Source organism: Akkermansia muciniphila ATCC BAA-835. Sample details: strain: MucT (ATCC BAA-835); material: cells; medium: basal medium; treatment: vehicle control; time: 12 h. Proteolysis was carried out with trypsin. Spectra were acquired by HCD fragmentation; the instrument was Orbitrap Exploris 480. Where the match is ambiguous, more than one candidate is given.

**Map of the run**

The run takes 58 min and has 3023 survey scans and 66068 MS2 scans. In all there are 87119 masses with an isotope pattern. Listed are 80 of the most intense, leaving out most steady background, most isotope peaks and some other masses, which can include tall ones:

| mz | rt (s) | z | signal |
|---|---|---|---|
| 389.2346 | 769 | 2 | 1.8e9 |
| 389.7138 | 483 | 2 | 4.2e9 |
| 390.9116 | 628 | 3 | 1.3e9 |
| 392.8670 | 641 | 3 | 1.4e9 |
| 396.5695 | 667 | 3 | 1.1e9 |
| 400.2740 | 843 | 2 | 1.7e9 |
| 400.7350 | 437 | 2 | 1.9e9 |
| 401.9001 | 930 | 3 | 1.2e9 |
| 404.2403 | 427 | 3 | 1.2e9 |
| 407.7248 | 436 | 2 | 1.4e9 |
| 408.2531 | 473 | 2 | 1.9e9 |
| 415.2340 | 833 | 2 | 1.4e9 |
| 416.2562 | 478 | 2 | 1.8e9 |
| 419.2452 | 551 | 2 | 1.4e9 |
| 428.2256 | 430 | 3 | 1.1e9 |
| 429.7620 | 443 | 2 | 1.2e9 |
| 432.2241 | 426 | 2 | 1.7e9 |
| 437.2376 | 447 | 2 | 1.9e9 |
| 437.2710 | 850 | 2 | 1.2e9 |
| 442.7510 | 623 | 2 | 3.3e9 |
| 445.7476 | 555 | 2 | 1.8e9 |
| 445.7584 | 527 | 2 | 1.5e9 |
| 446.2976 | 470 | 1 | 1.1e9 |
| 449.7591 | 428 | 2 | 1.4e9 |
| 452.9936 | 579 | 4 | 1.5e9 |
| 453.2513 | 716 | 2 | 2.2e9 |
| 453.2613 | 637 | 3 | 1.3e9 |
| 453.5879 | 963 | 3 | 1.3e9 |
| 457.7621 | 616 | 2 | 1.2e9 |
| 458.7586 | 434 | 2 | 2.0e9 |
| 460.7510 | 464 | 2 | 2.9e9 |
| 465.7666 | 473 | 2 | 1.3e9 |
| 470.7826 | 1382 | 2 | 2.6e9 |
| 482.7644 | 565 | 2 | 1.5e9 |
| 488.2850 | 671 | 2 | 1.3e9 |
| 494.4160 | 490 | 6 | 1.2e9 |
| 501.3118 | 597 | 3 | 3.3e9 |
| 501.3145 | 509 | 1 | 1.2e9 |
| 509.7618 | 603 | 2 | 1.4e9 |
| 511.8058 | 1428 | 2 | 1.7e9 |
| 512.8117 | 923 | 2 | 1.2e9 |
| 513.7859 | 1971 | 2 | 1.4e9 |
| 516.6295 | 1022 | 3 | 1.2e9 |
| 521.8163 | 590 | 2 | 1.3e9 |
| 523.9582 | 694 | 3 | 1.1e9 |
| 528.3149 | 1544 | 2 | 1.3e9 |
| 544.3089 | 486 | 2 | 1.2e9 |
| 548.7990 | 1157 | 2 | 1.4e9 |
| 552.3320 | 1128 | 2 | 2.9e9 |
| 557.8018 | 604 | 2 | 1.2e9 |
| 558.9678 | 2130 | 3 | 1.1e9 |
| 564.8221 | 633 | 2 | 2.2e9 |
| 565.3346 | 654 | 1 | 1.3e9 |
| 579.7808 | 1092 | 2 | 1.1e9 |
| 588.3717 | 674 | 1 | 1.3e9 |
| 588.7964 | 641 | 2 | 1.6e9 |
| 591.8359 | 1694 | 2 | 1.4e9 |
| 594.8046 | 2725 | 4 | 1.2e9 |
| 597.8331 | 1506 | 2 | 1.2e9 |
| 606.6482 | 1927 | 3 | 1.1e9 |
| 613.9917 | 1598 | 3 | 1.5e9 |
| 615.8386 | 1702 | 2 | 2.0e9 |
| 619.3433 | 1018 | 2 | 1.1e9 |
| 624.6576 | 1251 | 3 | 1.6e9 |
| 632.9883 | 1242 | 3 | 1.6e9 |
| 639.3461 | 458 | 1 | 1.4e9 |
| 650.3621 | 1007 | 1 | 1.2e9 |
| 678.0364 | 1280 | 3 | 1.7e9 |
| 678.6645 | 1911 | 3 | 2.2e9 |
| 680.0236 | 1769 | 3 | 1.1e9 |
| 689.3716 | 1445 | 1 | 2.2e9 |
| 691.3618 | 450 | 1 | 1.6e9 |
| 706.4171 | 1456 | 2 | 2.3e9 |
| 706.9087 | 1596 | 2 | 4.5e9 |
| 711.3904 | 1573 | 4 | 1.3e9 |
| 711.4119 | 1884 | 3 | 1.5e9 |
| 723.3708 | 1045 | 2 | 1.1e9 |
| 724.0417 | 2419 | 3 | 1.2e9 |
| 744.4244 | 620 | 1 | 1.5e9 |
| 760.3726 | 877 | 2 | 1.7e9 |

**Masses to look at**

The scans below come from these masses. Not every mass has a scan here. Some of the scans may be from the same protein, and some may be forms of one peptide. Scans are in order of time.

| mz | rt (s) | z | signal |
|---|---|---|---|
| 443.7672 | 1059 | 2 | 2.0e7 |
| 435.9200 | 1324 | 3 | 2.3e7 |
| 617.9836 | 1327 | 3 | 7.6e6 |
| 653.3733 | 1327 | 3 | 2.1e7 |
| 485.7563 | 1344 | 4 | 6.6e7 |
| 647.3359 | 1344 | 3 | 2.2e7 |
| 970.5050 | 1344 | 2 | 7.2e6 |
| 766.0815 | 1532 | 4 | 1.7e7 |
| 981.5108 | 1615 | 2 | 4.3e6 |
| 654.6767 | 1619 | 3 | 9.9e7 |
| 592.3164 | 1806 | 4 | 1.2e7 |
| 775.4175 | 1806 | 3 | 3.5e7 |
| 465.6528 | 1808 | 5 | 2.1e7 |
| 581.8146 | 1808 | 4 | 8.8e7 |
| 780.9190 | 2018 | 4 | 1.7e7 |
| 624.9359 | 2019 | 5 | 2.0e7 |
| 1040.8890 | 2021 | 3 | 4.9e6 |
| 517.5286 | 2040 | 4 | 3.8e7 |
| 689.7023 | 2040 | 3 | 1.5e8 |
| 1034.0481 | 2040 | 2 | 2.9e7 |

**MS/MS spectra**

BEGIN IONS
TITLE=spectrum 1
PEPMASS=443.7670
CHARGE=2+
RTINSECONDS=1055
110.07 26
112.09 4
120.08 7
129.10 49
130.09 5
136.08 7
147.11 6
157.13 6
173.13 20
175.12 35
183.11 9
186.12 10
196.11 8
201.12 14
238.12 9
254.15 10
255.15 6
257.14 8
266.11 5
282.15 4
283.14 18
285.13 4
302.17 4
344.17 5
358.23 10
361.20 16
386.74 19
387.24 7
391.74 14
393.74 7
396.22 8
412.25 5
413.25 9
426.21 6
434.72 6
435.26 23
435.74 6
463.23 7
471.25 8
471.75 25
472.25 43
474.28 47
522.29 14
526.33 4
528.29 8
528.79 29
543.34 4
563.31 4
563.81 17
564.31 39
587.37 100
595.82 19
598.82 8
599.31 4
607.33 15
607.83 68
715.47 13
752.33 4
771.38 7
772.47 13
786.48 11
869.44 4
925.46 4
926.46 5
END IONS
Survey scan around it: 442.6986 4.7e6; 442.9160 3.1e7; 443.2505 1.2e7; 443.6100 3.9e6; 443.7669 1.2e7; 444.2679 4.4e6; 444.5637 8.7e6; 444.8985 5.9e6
Identified fragments:
175.12,y1
361.20,y2
474.28,y3
587.37,y4
715.47,y5
358.23,y5++
386.74,y6++
413.25,b4
526.33,b5
344.17,y2-NH3
282.15,b3-H2O
283.14,b3-NH3
396.22,b4-NH3
435.26,parent-NH3++
112.09,imm. R-NH3
Best candidate: NGKLIWR
ID confidence: 0.99

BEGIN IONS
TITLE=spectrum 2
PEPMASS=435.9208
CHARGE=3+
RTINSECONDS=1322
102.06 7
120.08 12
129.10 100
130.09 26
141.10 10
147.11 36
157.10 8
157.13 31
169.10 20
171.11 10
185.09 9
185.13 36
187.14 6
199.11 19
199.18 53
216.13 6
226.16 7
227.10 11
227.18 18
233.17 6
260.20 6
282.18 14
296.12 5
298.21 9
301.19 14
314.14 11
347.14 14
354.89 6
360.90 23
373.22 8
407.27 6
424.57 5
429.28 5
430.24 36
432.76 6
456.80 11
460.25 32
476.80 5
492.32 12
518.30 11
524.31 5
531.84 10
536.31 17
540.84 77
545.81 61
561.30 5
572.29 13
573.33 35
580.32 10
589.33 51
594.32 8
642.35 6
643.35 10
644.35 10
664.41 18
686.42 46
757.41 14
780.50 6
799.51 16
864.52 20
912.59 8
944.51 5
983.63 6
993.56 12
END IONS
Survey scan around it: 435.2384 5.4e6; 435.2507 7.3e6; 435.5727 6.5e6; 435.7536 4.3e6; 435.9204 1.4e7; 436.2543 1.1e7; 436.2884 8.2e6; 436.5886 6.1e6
Identified fragments:
147.11,y1
260.20,y2
407.27,y3
536.31,y4
664.41,y5
864.52,y7
432.76,y7++
993.56,y8
545.81,y9++
589.33,y10++
216.13,b2
157.10,b3++
642.35,b6
580.32,b10++
129.10,y1-H2O
130.09,y1-NH3
518.30,y4-H2O
199.11,b2-NH3
430.24,parent-NH3+++
296.12,internal-SPE-H2O
314.14,internal-SPE
102.06,imm. E
120.08,imm. F
Best candidate: KSPESLKEFLK
ID confidence: 0.99
Probably co-isolated: LLPALLEKKPGK/3 at m/z 436.29, with b2 227.18, y3 301.19, y4 429.28, y6 686.42, y7 799.51, y8 912.59, y9 983.63

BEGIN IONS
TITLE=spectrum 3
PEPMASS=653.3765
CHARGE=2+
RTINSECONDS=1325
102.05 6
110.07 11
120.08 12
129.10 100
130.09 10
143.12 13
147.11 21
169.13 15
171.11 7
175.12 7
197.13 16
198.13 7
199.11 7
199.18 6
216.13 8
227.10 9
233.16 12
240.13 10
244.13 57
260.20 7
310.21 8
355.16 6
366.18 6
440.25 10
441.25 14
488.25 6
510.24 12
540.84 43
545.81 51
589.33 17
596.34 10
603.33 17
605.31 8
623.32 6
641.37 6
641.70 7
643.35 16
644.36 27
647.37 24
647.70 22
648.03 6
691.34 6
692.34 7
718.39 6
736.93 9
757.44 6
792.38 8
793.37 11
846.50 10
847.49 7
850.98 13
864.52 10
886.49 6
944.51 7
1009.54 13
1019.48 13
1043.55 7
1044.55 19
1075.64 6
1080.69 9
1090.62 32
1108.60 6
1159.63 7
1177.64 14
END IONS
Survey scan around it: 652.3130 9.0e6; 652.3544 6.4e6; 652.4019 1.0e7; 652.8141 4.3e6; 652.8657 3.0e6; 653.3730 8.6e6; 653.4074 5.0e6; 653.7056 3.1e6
Same neutral mass as scan 2, at another charge and at about the same time. Shared peaks include scan 2's b2, y1, y2, y7, y9++ and y10++.
Identified fragments:
147.11,y1
260.20,y2
864.52,y7
1090.62,y9
545.81,y9++
1177.64,y10
589.33,y10++
216.13,b2
1159.63,b10
129.10,y1-H2O
130.09,y1-NH3
847.49,y7-NH3
199.11,b2-NH3
102.05,imm. E
120.08,imm. F
Best candidate: KSPESLKEFLK
ID confidence: 0.99

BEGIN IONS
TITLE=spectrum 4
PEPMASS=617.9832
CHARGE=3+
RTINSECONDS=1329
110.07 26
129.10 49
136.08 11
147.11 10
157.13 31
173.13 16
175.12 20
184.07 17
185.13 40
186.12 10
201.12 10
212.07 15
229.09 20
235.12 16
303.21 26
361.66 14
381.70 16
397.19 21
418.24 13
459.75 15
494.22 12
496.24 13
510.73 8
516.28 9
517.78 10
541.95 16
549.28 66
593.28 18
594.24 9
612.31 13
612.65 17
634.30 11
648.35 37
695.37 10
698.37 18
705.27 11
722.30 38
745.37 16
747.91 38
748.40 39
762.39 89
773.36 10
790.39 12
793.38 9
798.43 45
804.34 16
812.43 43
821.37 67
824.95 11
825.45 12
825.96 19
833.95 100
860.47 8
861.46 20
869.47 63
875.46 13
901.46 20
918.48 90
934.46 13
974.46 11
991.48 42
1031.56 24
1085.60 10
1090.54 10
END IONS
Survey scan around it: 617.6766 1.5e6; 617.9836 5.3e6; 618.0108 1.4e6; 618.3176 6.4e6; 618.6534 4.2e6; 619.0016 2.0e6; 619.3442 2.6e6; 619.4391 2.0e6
Identified fragments:
147.11,y1
303.21,y2
418.24,y3
549.28,y4
648.35,y5
762.39,y6
381.70,y6++
861.46,y7
918.48,y8
459.75,y8++
1031.56,y9
516.28,y9++
695.37,y12++
812.43,y14++
229.09,b2
722.30,b6
361.66,b6++
821.37,b7
934.46,b8
991.48,b9
496.24,b9++
129.10,y1-H2O
745.37,y6-NH3
901.46,y8-NH3
212.07,b2-NH3
804.34,b7-NH3
974.46,b9-NH3
793.38,a7
612.31,parent-NH3+++
235.12,internal-PH
494.22,internal-PHMQ
593.28,internal-PHMQV
110.07,imm. H
612.65,parent-NH3+++ M+1
Best candidate: NNPHMQVIGVNVMDRK
ID confidence: 0.99

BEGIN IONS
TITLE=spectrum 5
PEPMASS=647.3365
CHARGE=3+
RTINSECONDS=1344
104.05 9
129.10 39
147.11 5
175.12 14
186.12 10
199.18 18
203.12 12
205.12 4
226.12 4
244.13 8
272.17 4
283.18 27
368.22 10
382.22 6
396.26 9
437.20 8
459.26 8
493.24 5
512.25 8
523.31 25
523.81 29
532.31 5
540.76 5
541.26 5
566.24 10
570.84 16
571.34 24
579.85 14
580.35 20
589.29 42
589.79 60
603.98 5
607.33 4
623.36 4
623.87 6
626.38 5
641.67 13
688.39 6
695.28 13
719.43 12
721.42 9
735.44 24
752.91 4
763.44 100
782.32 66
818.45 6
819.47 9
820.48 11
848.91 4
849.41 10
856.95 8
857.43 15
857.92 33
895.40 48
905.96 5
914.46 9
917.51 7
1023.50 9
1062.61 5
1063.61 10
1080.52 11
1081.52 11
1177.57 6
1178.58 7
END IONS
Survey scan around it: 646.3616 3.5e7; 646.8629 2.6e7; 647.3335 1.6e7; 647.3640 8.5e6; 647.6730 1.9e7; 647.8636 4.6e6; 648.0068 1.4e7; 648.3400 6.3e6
Identified fragments:
175.12,y1
437.20,y3
566.24,y4
695.28,y5
782.32,y6
895.40,y7
1023.50,y8
512.25,y8++
1080.52,y9
540.76,y9++
1177.57,y10
589.29,y10++
626.38,b5
763.44,b6
382.22,b6++
917.51,b8
459.26,b8++
523.31,b9++
579.85,b10++
623.36,b11++
570.84,b10-H2O++
199.18,a2
735.44,a6
641.67,parent-NH3+++
186.12,internal-GK
283.18,internal-PGK
396.26,internal-PGKL
104.05,imm. M
523.81,b9++ M+1
541.26,y9++ M+1
580.35,b10++ M+1
589.79,y10++ M+1
623.87,b11++ M+1
1081.52,y9 M+1
1178.58,y10 M+1
Best candidate: LIWRGHPGKLSEEMMR
ID confidence: 0.99

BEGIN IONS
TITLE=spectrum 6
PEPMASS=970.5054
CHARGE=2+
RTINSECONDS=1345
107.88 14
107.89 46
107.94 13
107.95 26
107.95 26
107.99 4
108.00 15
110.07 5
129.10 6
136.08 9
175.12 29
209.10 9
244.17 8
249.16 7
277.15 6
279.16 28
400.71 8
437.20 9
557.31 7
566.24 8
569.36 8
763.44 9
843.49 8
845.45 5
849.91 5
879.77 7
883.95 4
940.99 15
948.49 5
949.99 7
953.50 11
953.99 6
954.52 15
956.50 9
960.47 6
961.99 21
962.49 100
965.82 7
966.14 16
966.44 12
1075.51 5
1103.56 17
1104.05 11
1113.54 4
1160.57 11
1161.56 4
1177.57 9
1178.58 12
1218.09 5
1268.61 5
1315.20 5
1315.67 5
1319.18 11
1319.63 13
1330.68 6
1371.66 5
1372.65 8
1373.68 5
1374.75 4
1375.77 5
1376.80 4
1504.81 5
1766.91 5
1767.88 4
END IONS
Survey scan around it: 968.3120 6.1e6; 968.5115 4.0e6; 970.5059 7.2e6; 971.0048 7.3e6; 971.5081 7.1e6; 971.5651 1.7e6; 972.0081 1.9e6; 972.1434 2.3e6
The same neutral mass as scan 5, at another charge and at about the same time. The peaks in common include scan 5's b6, y1, y3, y4 and y10.
Identified fragments:
175.12,y1
437.20,y3
566.24,y4
1177.57,y10
1371.66,y12
569.36,b4
763.44,b6
1374.75,b12
961.99,parent-NH3++
110.07,imm. H
1178.58,y10 M+1
Best candidate: LIWRGHPGKLSEEMMR
ID confidence: 0.90

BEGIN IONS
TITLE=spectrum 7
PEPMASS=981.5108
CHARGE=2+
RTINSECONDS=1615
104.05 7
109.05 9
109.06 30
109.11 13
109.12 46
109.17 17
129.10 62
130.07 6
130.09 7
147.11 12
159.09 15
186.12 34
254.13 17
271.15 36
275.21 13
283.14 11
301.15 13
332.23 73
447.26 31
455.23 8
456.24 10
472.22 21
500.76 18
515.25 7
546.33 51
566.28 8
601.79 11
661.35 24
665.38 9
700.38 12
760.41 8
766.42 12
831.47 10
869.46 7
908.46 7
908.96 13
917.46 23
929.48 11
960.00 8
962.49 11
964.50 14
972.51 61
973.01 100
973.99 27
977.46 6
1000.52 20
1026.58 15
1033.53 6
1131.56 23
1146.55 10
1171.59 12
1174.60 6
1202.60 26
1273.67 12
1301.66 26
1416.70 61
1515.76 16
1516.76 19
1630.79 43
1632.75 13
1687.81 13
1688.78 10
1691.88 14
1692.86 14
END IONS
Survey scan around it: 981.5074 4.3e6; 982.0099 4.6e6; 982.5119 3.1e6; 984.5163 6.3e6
Identified fragments:
147.11,y1
275.21,y2
332.23,y3
447.26,y4
546.33,y5
661.35,y6
760.41,y7
831.47,y8
962.49,y9
1033.53,y10
1691.88,y16
271.15,b2
455.23,b4
665.38,b6
766.42,b7
929.48,b8
1000.52,b9
500.76,b9++
1131.56,b10
566.28,b10++
1202.60,b11
1301.66,b12
1416.70,b13
1515.76,b14
1630.79,b15
1687.81,b16
908.46,b17++
129.10,y1-H2O
130.09,y1-NH3
254.13,b2-NH3
1174.60,a11
1273.67,a12
972.51,parent-H2O++
973.01,parent-NH3++
186.12,internal-GK
301.15,internal-DGK
104.05,imm. M
908.96,b17++ M+1
1516.76,b14 M+1
Best candidate: NRPSPLTYAMAVDVDGKK
ID confidence: 0.99

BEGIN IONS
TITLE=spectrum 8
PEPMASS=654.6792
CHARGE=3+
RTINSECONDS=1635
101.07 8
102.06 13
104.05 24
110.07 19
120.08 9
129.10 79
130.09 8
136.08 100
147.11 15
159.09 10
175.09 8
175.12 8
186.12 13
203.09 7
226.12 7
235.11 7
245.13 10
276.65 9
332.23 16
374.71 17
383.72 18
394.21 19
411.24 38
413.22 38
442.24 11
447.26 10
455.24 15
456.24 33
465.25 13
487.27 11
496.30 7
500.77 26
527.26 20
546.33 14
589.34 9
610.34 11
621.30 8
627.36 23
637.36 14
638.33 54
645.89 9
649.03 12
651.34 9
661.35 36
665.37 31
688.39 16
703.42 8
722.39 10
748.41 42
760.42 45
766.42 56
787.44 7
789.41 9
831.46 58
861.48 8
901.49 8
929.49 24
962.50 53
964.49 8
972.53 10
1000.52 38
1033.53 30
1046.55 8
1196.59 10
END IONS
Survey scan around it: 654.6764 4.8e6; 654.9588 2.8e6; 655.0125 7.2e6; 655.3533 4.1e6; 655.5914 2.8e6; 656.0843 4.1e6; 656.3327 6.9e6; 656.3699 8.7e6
The same neutral mass as scan 7, at another charge and at about the same time. The peaks in common include scan 7's y3, y4, y5, y6, y7, y8, y9 and y10.
Identified fragments:
147.11,y1
332.23,y3
447.26,y4
546.33,y5
661.35,y6
760.42,y7
831.46,y8
962.50,y9
1033.53,y10
1196.59,y11
455.24,b4
276.65,b5++
665.37,b6
766.42,b7
383.72,b7++
929.49,b8
465.25,b8++
1000.52,b9
500.77,b9++
651.34,b12++
129.10,y1-H2O
130.09,y1-NH3
748.41,b7-H2O
374.71,b7-H2O++
456.24,b8-H2O++
901.49,a8
972.53,a9
175.09,internal-AM-CO
186.12,internal-GK
203.09,internal-AM
104.05,imm. M
136.08,imm. Y
Best candidate: NRPSPLTYAMAVDVDGKK
ID confidence: 0.99

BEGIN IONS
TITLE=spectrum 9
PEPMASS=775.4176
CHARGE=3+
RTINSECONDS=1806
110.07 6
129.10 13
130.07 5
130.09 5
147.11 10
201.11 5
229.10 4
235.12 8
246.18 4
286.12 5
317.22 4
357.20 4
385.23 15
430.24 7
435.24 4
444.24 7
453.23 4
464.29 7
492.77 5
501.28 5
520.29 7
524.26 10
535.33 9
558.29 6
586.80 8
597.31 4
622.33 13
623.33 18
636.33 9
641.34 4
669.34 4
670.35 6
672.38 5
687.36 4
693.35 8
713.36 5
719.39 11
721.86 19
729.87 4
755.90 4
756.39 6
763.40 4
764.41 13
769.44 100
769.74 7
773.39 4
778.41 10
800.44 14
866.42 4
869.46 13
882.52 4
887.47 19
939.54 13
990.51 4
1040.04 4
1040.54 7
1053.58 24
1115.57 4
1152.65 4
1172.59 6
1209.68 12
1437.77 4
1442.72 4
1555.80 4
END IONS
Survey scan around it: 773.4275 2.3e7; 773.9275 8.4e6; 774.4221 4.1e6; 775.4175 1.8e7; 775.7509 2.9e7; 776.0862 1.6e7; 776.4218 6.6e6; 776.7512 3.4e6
Identified fragments:
147.11,y1
246.18,y2
317.22,y3
464.29,y4
672.38,y6
769.44,y7
385.23,y7++
882.52,y8
939.54,y9
1053.58,y10
1152.65,y11
1209.68,y12
1437.77,y14
719.39,y14++
501.28,b4
687.36,b5
800.44,b6
887.47,b7
444.24,b7++
492.77,b8++
1115.57,b9
558.29,b9++
1172.59,b10
586.80,b10++
636.33,b11++
693.35,b12++
1442.72,b13
721.86,b13++
1555.80,b14
778.41,b14++
1040.04,b19++
129.10,y1-H2O
130.09,y1-NH3
669.34,b5-H2O
869.46,b7-H2O
435.24,b7-H2O++
713.36,b13-NH3++
769.74,parent-NH3+++
201.11,internal-PM-CO
229.10,internal-PM
235.12,internal-PH
286.12,internal-PMG
453.23,internal-PHAF
524.26,internal-PHAFA
623.33,internal-PHAFAV
110.07,imm. H
1040.54,b19++ M+1
Best candidate: TRDKWLSPMGVNGIPHAFAVK
ID confidence: 0.99

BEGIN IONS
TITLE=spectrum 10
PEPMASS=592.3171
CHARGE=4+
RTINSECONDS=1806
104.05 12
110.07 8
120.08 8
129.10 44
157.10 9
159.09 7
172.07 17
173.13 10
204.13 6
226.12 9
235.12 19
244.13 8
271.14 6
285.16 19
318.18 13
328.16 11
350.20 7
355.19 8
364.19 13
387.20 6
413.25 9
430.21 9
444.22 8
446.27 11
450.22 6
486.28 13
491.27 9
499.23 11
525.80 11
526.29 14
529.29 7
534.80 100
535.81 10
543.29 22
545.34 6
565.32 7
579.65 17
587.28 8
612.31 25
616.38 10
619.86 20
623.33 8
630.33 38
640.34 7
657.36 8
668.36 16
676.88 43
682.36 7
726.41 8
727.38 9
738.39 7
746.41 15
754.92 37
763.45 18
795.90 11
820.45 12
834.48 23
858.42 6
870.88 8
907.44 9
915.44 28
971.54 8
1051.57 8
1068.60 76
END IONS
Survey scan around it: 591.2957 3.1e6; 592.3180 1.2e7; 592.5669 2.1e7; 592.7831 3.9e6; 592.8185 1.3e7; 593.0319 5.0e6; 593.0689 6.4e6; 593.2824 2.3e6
Identified fragments:
204.13,y2
318.18,y3
446.27,y4
545.34,y5
616.38,y6
763.45,y7
834.48,y8
971.54,y9
486.28,y9++
1068.60,y10
534.80,y10++
619.86,y12++
676.88,y13++
726.41,y14++
754.92,y15++
579.65,y17+++
244.13,b2
430.21,b3
543.29,b4
630.33,b5
727.38,b6
364.19,b6++
858.42,b7
915.44,b8
129.10,y1-H2O
1051.57,y10-NH3
526.29,y10-NH3++
668.36,y13-NH3++
226.12,b2-H2O
612.31,b5-H2O
355.19,b6-H2O++
157.10,internal-GV
172.07,internal-NG
235.12,internal-PH
271.14,internal-GVN
285.16,internal-NGI
328.16,internal-GVNG
387.20,internal-WLS
413.25,internal-AVKN
623.33,internal-PHAFAV
104.05,imm. M
110.07,imm. H
120.08,imm. F
159.09,imm. W
Best candidate: DKWLSPMGVNGIPHAFAVKNGK
ID confidence: 0.99

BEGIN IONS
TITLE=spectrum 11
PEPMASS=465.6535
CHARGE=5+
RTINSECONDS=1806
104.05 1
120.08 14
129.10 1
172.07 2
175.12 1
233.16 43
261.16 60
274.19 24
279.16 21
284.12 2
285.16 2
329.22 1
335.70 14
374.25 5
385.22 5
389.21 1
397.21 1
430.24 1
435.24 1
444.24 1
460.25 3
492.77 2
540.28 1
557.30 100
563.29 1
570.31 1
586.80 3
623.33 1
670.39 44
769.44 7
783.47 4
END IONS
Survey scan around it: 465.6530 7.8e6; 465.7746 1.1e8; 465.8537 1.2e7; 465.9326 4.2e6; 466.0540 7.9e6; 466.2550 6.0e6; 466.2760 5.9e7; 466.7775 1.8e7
Same neutral mass as scan 9, in a different charge state and at about the same time. Recurring here: scan 9's b7++, b8++, b10++, y7 and y7++.
Identified fragments:
769.44,y7
385.22,y7++
444.24,b7++
492.77,b8++
586.80,b10++
129.10,y1-H2O
435.24,b7-H2O++
104.05,imm. M
120.08,imm. F
Best candidate: TRDKWLSPMGVNGIPHAFAVK
ID confidence: 0.60
Probably co-isolated: FLLPADVR/2 at m/z 465.77, with y1 175.12, b2 261.16, y2 274.19, b3 374.25, y3 389.21, y4 460.25, y5 557.30, y6 670.39, y7 783.47

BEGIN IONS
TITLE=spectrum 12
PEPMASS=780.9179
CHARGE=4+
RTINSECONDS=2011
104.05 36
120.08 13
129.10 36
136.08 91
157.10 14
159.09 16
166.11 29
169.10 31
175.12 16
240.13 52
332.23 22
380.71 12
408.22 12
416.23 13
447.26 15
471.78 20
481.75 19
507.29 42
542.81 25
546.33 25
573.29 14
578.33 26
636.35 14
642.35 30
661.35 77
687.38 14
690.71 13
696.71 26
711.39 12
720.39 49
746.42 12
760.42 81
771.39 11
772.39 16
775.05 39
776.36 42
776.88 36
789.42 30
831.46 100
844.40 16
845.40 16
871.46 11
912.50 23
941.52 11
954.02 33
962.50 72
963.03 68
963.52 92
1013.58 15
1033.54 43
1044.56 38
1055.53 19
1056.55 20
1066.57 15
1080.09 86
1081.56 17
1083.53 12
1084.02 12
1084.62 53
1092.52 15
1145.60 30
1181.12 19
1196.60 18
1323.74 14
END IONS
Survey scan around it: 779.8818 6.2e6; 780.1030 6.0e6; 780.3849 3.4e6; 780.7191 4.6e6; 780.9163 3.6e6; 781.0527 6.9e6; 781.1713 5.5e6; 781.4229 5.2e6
Relative to scan 8, the neutral mass is about 1158.63 Da heavier. Recurring here: scan 8's y4, y5, y6, y7, y8, y9, y10 and y11. Shifted by that mass, divided by the ion's charge: scan 8's b7++ to 963.03 (b17++ here), b8++ to 1044.56 (b18++ here), b9++ to 1080.09 (b19++ here).
Identified fragments:
332.23,y3
447.26,y4
546.33,y5
661.35,y6
760.42,y7
380.71,y7++
831.46,y8
416.23,y8++
962.50,y9
481.75,y9++
1033.54,y10
1196.60,y11
771.39,b7
912.50,b16++
963.03,b17++
1044.56,b18++
696.71,b18+++
1080.09,b19++
720.39,b19+++
1145.60,b20++
1181.12,b21++
129.10,y1-H2O
954.02,b17-H2O++
157.10,a2
104.05,imm. M
120.08,imm. F
136.08,imm. Y
Best candidate: SPESLKEFLKNRPSPLTYAMAVDVDGKK
ID confidence: 0.90

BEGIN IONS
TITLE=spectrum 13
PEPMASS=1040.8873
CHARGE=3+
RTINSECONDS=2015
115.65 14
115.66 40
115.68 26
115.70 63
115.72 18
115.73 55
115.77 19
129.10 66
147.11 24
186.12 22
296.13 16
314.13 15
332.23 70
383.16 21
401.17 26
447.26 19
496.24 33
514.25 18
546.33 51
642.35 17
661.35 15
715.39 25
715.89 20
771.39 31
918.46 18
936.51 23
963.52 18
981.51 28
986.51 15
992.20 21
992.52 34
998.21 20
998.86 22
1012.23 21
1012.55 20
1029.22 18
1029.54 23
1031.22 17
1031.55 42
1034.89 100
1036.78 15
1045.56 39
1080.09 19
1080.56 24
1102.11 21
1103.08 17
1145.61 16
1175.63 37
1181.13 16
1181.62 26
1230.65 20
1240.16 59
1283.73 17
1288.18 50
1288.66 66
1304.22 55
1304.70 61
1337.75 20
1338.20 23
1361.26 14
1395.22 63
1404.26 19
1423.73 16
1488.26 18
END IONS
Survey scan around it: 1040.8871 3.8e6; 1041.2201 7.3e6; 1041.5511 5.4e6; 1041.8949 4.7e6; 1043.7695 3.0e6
The same neutral mass as scan 12, at another charge and at about the same time. Recurring here: scan 12's b7, b19++, b20++, b21++, y3, y4, y5 and y6.
Identified fragments:
147.11,y1
332.23,y3
447.26,y4
546.33,y5
661.35,y6
981.51,y18++
1045.56,y19++
1102.11,y20++
1175.63,y21++
1240.16,y22++
1304.22,y23++
1404.26,y25++
936.51,y25+++
314.13,b3
401.17,b4
514.25,b5
642.35,b6
771.39,b7
918.46,b8
1031.55,b9
715.39,b12++
1080.09,b19++
1145.61,b20++
1181.13,b21++
1230.65,b22++
1288.18,b23++
1395.22,b25++
1423.73,b26++
129.10,y1-H2O
296.13,b3-H2O
383.16,b4-H2O
496.24,b5-H2O
1034.89,parent-H2O+++
186.12,internal-GK
Best candidate: SPESLKEFLKNRPSPLTYAMAVDVDGKK
ID confidence: 0.98

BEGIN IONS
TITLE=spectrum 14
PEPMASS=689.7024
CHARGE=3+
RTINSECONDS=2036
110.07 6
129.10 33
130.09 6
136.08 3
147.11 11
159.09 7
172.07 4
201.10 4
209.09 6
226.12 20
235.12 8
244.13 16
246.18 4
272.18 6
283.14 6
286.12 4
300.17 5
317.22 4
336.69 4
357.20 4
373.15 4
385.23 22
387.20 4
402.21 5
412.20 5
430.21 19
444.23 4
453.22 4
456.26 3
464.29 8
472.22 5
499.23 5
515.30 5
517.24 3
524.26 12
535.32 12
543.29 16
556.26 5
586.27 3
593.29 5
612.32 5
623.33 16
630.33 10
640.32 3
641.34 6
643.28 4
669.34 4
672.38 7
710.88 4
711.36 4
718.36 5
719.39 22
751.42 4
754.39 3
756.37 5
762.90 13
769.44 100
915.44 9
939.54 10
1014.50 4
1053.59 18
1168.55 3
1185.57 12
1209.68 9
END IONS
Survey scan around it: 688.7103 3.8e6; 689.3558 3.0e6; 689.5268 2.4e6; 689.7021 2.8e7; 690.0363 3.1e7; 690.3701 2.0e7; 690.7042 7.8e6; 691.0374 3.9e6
Compared with scan 9, the neutral mass is about 257.15 Da lighter. The peaks in common include scan 9's y4, y6, y7, y7++, y9, y10, y12 and y14++. Shifted by that mass: scan 9's b4 to 244.13 (b2 here), b5 to 430.21 (b3 here), b6 to 543.29 (b4 here), b7 to 630.33 (b5 here), b10 to 915.44 (b8 here).
Identified fragments:
147.11,y1
246.18,y2
317.22,y3
464.29,y4
535.32,y5
672.38,y6
336.69,y6++
769.44,y7
385.23,y7++
939.54,y9
1053.59,y10
1209.68,y12
719.39,y14++
762.90,y15++
244.13,b2
430.21,b3
543.29,b4
630.33,b5
915.44,b8
1014.50,b9
1185.57,b11
593.29,b11++
129.10,y1-H2O
130.09,y1-NH3
710.88,y14-NH3++
754.39,y15-NH3++
226.12,b2-H2O
412.20,b3-H2O
612.32,b5-H2O
1168.55,b11-NH3
402.21,a3
515.30,a4
172.07,internal-NG
235.12,internal-PH
272.18,internal-WL-CO
286.12,internal-PMG
300.17,internal-WL
373.15,internal-SPMG
387.20,internal-WLS
453.22,internal-PHAF
499.23,internal-PMGVN
524.26,internal-PHAFA
556.26,internal-PMGVNG
623.33,internal-PHAFAV
110.07,imm. H
159.09,imm. W
Best candidate: DKWLSPMGVNGIPHAFAVK
ID confidence: 0.99

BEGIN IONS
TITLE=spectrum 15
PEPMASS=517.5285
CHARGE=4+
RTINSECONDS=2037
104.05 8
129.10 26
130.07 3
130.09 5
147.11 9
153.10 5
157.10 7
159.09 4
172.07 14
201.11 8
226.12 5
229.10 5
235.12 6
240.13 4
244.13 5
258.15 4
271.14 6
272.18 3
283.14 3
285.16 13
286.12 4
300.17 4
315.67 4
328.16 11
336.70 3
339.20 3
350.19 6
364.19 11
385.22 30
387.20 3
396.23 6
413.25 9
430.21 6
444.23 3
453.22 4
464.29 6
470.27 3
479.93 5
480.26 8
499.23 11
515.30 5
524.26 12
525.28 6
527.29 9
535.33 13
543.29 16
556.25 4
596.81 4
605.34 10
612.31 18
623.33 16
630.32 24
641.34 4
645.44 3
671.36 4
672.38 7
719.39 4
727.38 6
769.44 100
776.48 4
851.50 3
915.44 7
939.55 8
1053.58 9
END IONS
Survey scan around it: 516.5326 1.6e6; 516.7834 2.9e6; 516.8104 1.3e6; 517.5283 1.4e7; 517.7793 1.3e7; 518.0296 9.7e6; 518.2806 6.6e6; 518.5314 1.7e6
Same neutral mass as scan 14, in a different charge state and at about the same time. The peaks in common include that scan's y5, y6, y6++, y7, y7++, y9, y10 and y14++.
Identified fragments:
147.11,y1
464.29,y4
535.33,y5
672.38,y6
336.70,y6++
769.44,y7
385.22,y7++
939.55,y9
470.27,y9++
1053.58,y10
527.29,y10++
605.34,y12++
719.39,y14++
479.93,y14+++
244.13,b2
430.21,b3
543.29,b4
630.32,b5
315.67,b5++
727.38,b6
364.19,b6++
915.44,b8
129.10,y1-H2O
130.09,y1-NH3
226.12,b2-H2O
525.28,b4-H2O
612.31,b5-H2O
515.30,a4
157.10,internal-GV
172.07,internal-NG
201.11,internal-PM-CO
229.10,internal-PM
235.12,internal-PH
271.14,internal-GVN
272.18,internal-WL-CO
285.16,internal-NGI
286.12,internal-PMG
300.17,internal-WL
328.16,internal-GVNG
387.20,internal-WLS
499.23,internal-PMGVN
524.26,internal-PHAFA
556.25,internal-PMGVNG
623.33,internal-PHAFAV
104.05,imm. M
159.09,imm. W
480.26,y14+++ M+1
Best candidate: DKWLSPMGVNGIPHAFAVK
ID confidence: 0.99

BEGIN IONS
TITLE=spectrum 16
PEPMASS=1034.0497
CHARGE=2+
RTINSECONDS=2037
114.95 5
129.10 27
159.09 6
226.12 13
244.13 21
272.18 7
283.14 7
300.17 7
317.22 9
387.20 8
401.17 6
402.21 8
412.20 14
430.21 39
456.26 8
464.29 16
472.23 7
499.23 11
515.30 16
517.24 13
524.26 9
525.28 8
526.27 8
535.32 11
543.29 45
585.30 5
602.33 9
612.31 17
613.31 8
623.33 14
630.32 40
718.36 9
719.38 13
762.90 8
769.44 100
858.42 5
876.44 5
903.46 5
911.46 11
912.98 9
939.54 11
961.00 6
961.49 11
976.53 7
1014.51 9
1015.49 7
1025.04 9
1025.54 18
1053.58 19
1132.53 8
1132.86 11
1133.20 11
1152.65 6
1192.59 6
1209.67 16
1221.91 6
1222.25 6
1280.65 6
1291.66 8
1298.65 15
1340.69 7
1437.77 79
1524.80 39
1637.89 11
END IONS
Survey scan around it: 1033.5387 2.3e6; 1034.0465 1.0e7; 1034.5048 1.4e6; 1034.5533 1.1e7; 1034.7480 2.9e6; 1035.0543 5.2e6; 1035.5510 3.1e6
The same neutral mass as scan 15, in a different charge state and at about the same time. Shared peaks include that scan's b4, b5, y4, y5, y7, y9, y10 and y14++.
Identified fragments:
317.22,y3
464.29,y4
535.32,y5
769.44,y7
939.54,y9
1053.58,y10
1152.65,y11
1209.67,y12
1437.77,y14
719.38,y14++
1524.80,y15
762.90,y15++
1637.89,y16
976.53,y18++
244.13,b2
430.21,b3
543.29,b4
630.32,b5
858.42,b7
1014.51,b9
1298.65,b12
911.46,b17++
961.00,b18++
129.10,y1-H2O
226.12,b2-H2O
412.20,b3-H2O
525.28,b4-H2O
526.27,b4-NH3
612.31,b5-H2O
1280.65,b12-H2O
402.21,a3
515.30,a4
602.33,a5
1025.04,parent-H2O++
1025.54,parent-NH3++
272.18,internal-WL-CO
300.17,internal-WL
387.20,internal-WLS
524.26,internal-PHAFA
623.33,internal-PHAFAV
159.09,imm. W
961.49,b18++ M+1
Best candidate: DKWLSPMGVNGIPHAFAVK
ID confidence: 0.99

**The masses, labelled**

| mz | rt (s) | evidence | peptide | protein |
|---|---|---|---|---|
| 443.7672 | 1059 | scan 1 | NGKLIWR | Redoxin domain protein (B2UMF4) |
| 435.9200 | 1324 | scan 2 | KSPESLKEFLK | Redoxin domain protein (B2UMF4) |
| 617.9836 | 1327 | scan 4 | NNPHMQVIGVNVMDRK | Redoxin domain protein (B2UMF4) |
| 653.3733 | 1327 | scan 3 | KSPESLKEFLK | Redoxin domain protein (B2UMF4) |
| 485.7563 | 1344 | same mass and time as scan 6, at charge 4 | LIWRGHPGKLSEEMMR | Redoxin domain protein (B2UMF4) |
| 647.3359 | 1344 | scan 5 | LIWRGHPGKLSEEMMR | Redoxin domain protein (B2UMF4) |
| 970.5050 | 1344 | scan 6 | LIWRGHPGKLSEEMMR | Redoxin domain protein (B2UMF4) |
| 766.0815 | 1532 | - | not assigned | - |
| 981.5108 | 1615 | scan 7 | NRPSPLTYAMAVDVDGKK | Redoxin domain protein (B2UMF4) |
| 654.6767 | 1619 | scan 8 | NRPSPLTYAMAVDVDGKK | Redoxin domain protein (B2UMF4) |
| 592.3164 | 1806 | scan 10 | DKWLSPMGVNGIPHAFAVKNGK | Redoxin domain protein (B2UMF4) |
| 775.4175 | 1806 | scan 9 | TRDKWLSPMGVNGIPHAFAVK | Redoxin domain protein (B2UMF4) |
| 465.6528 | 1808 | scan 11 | TRDKWLSPMGVNGIPHAFAVK (uncertain) | Redoxin domain protein (B2UMF4), if the peptide is right |
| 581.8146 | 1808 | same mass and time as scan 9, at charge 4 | TRDKWLSPMGVNGIPHAFAVK | Redoxin domain protein (B2UMF4) |
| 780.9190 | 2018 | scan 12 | SPESLKEFLKNRPSPLTYAMAVDVDGKK | Redoxin domain protein (B2UMF4) |
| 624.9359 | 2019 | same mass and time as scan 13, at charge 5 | SPESLKEFLKNRPSPLTYAMAVDVDGKK | Redoxin domain protein (B2UMF4) |
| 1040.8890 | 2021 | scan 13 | SPESLKEFLKNRPSPLTYAMAVDVDGKK | Redoxin domain protein (B2UMF4) |
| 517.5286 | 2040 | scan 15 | DKWLSPMGVNGIPHAFAVK | Redoxin domain protein (B2UMF4) |
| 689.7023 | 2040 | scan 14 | DKWLSPMGVNGIPHAFAVK | Redoxin domain protein (B2UMF4) |
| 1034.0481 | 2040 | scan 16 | DKWLSPMGVNGIPHAFAVK | Redoxin domain protein (B2UMF4) |

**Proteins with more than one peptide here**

- Scans 1, 2, 3, 4, 5, 6, 7, 8, 9, 10, 12, 13, 14, 15 and 16: 9 peptides of Redoxin domain protein (Amuc_0260, B2UMF4). These scans cover residues 97-180 of its 730 residues. Scan 11 may belong here too.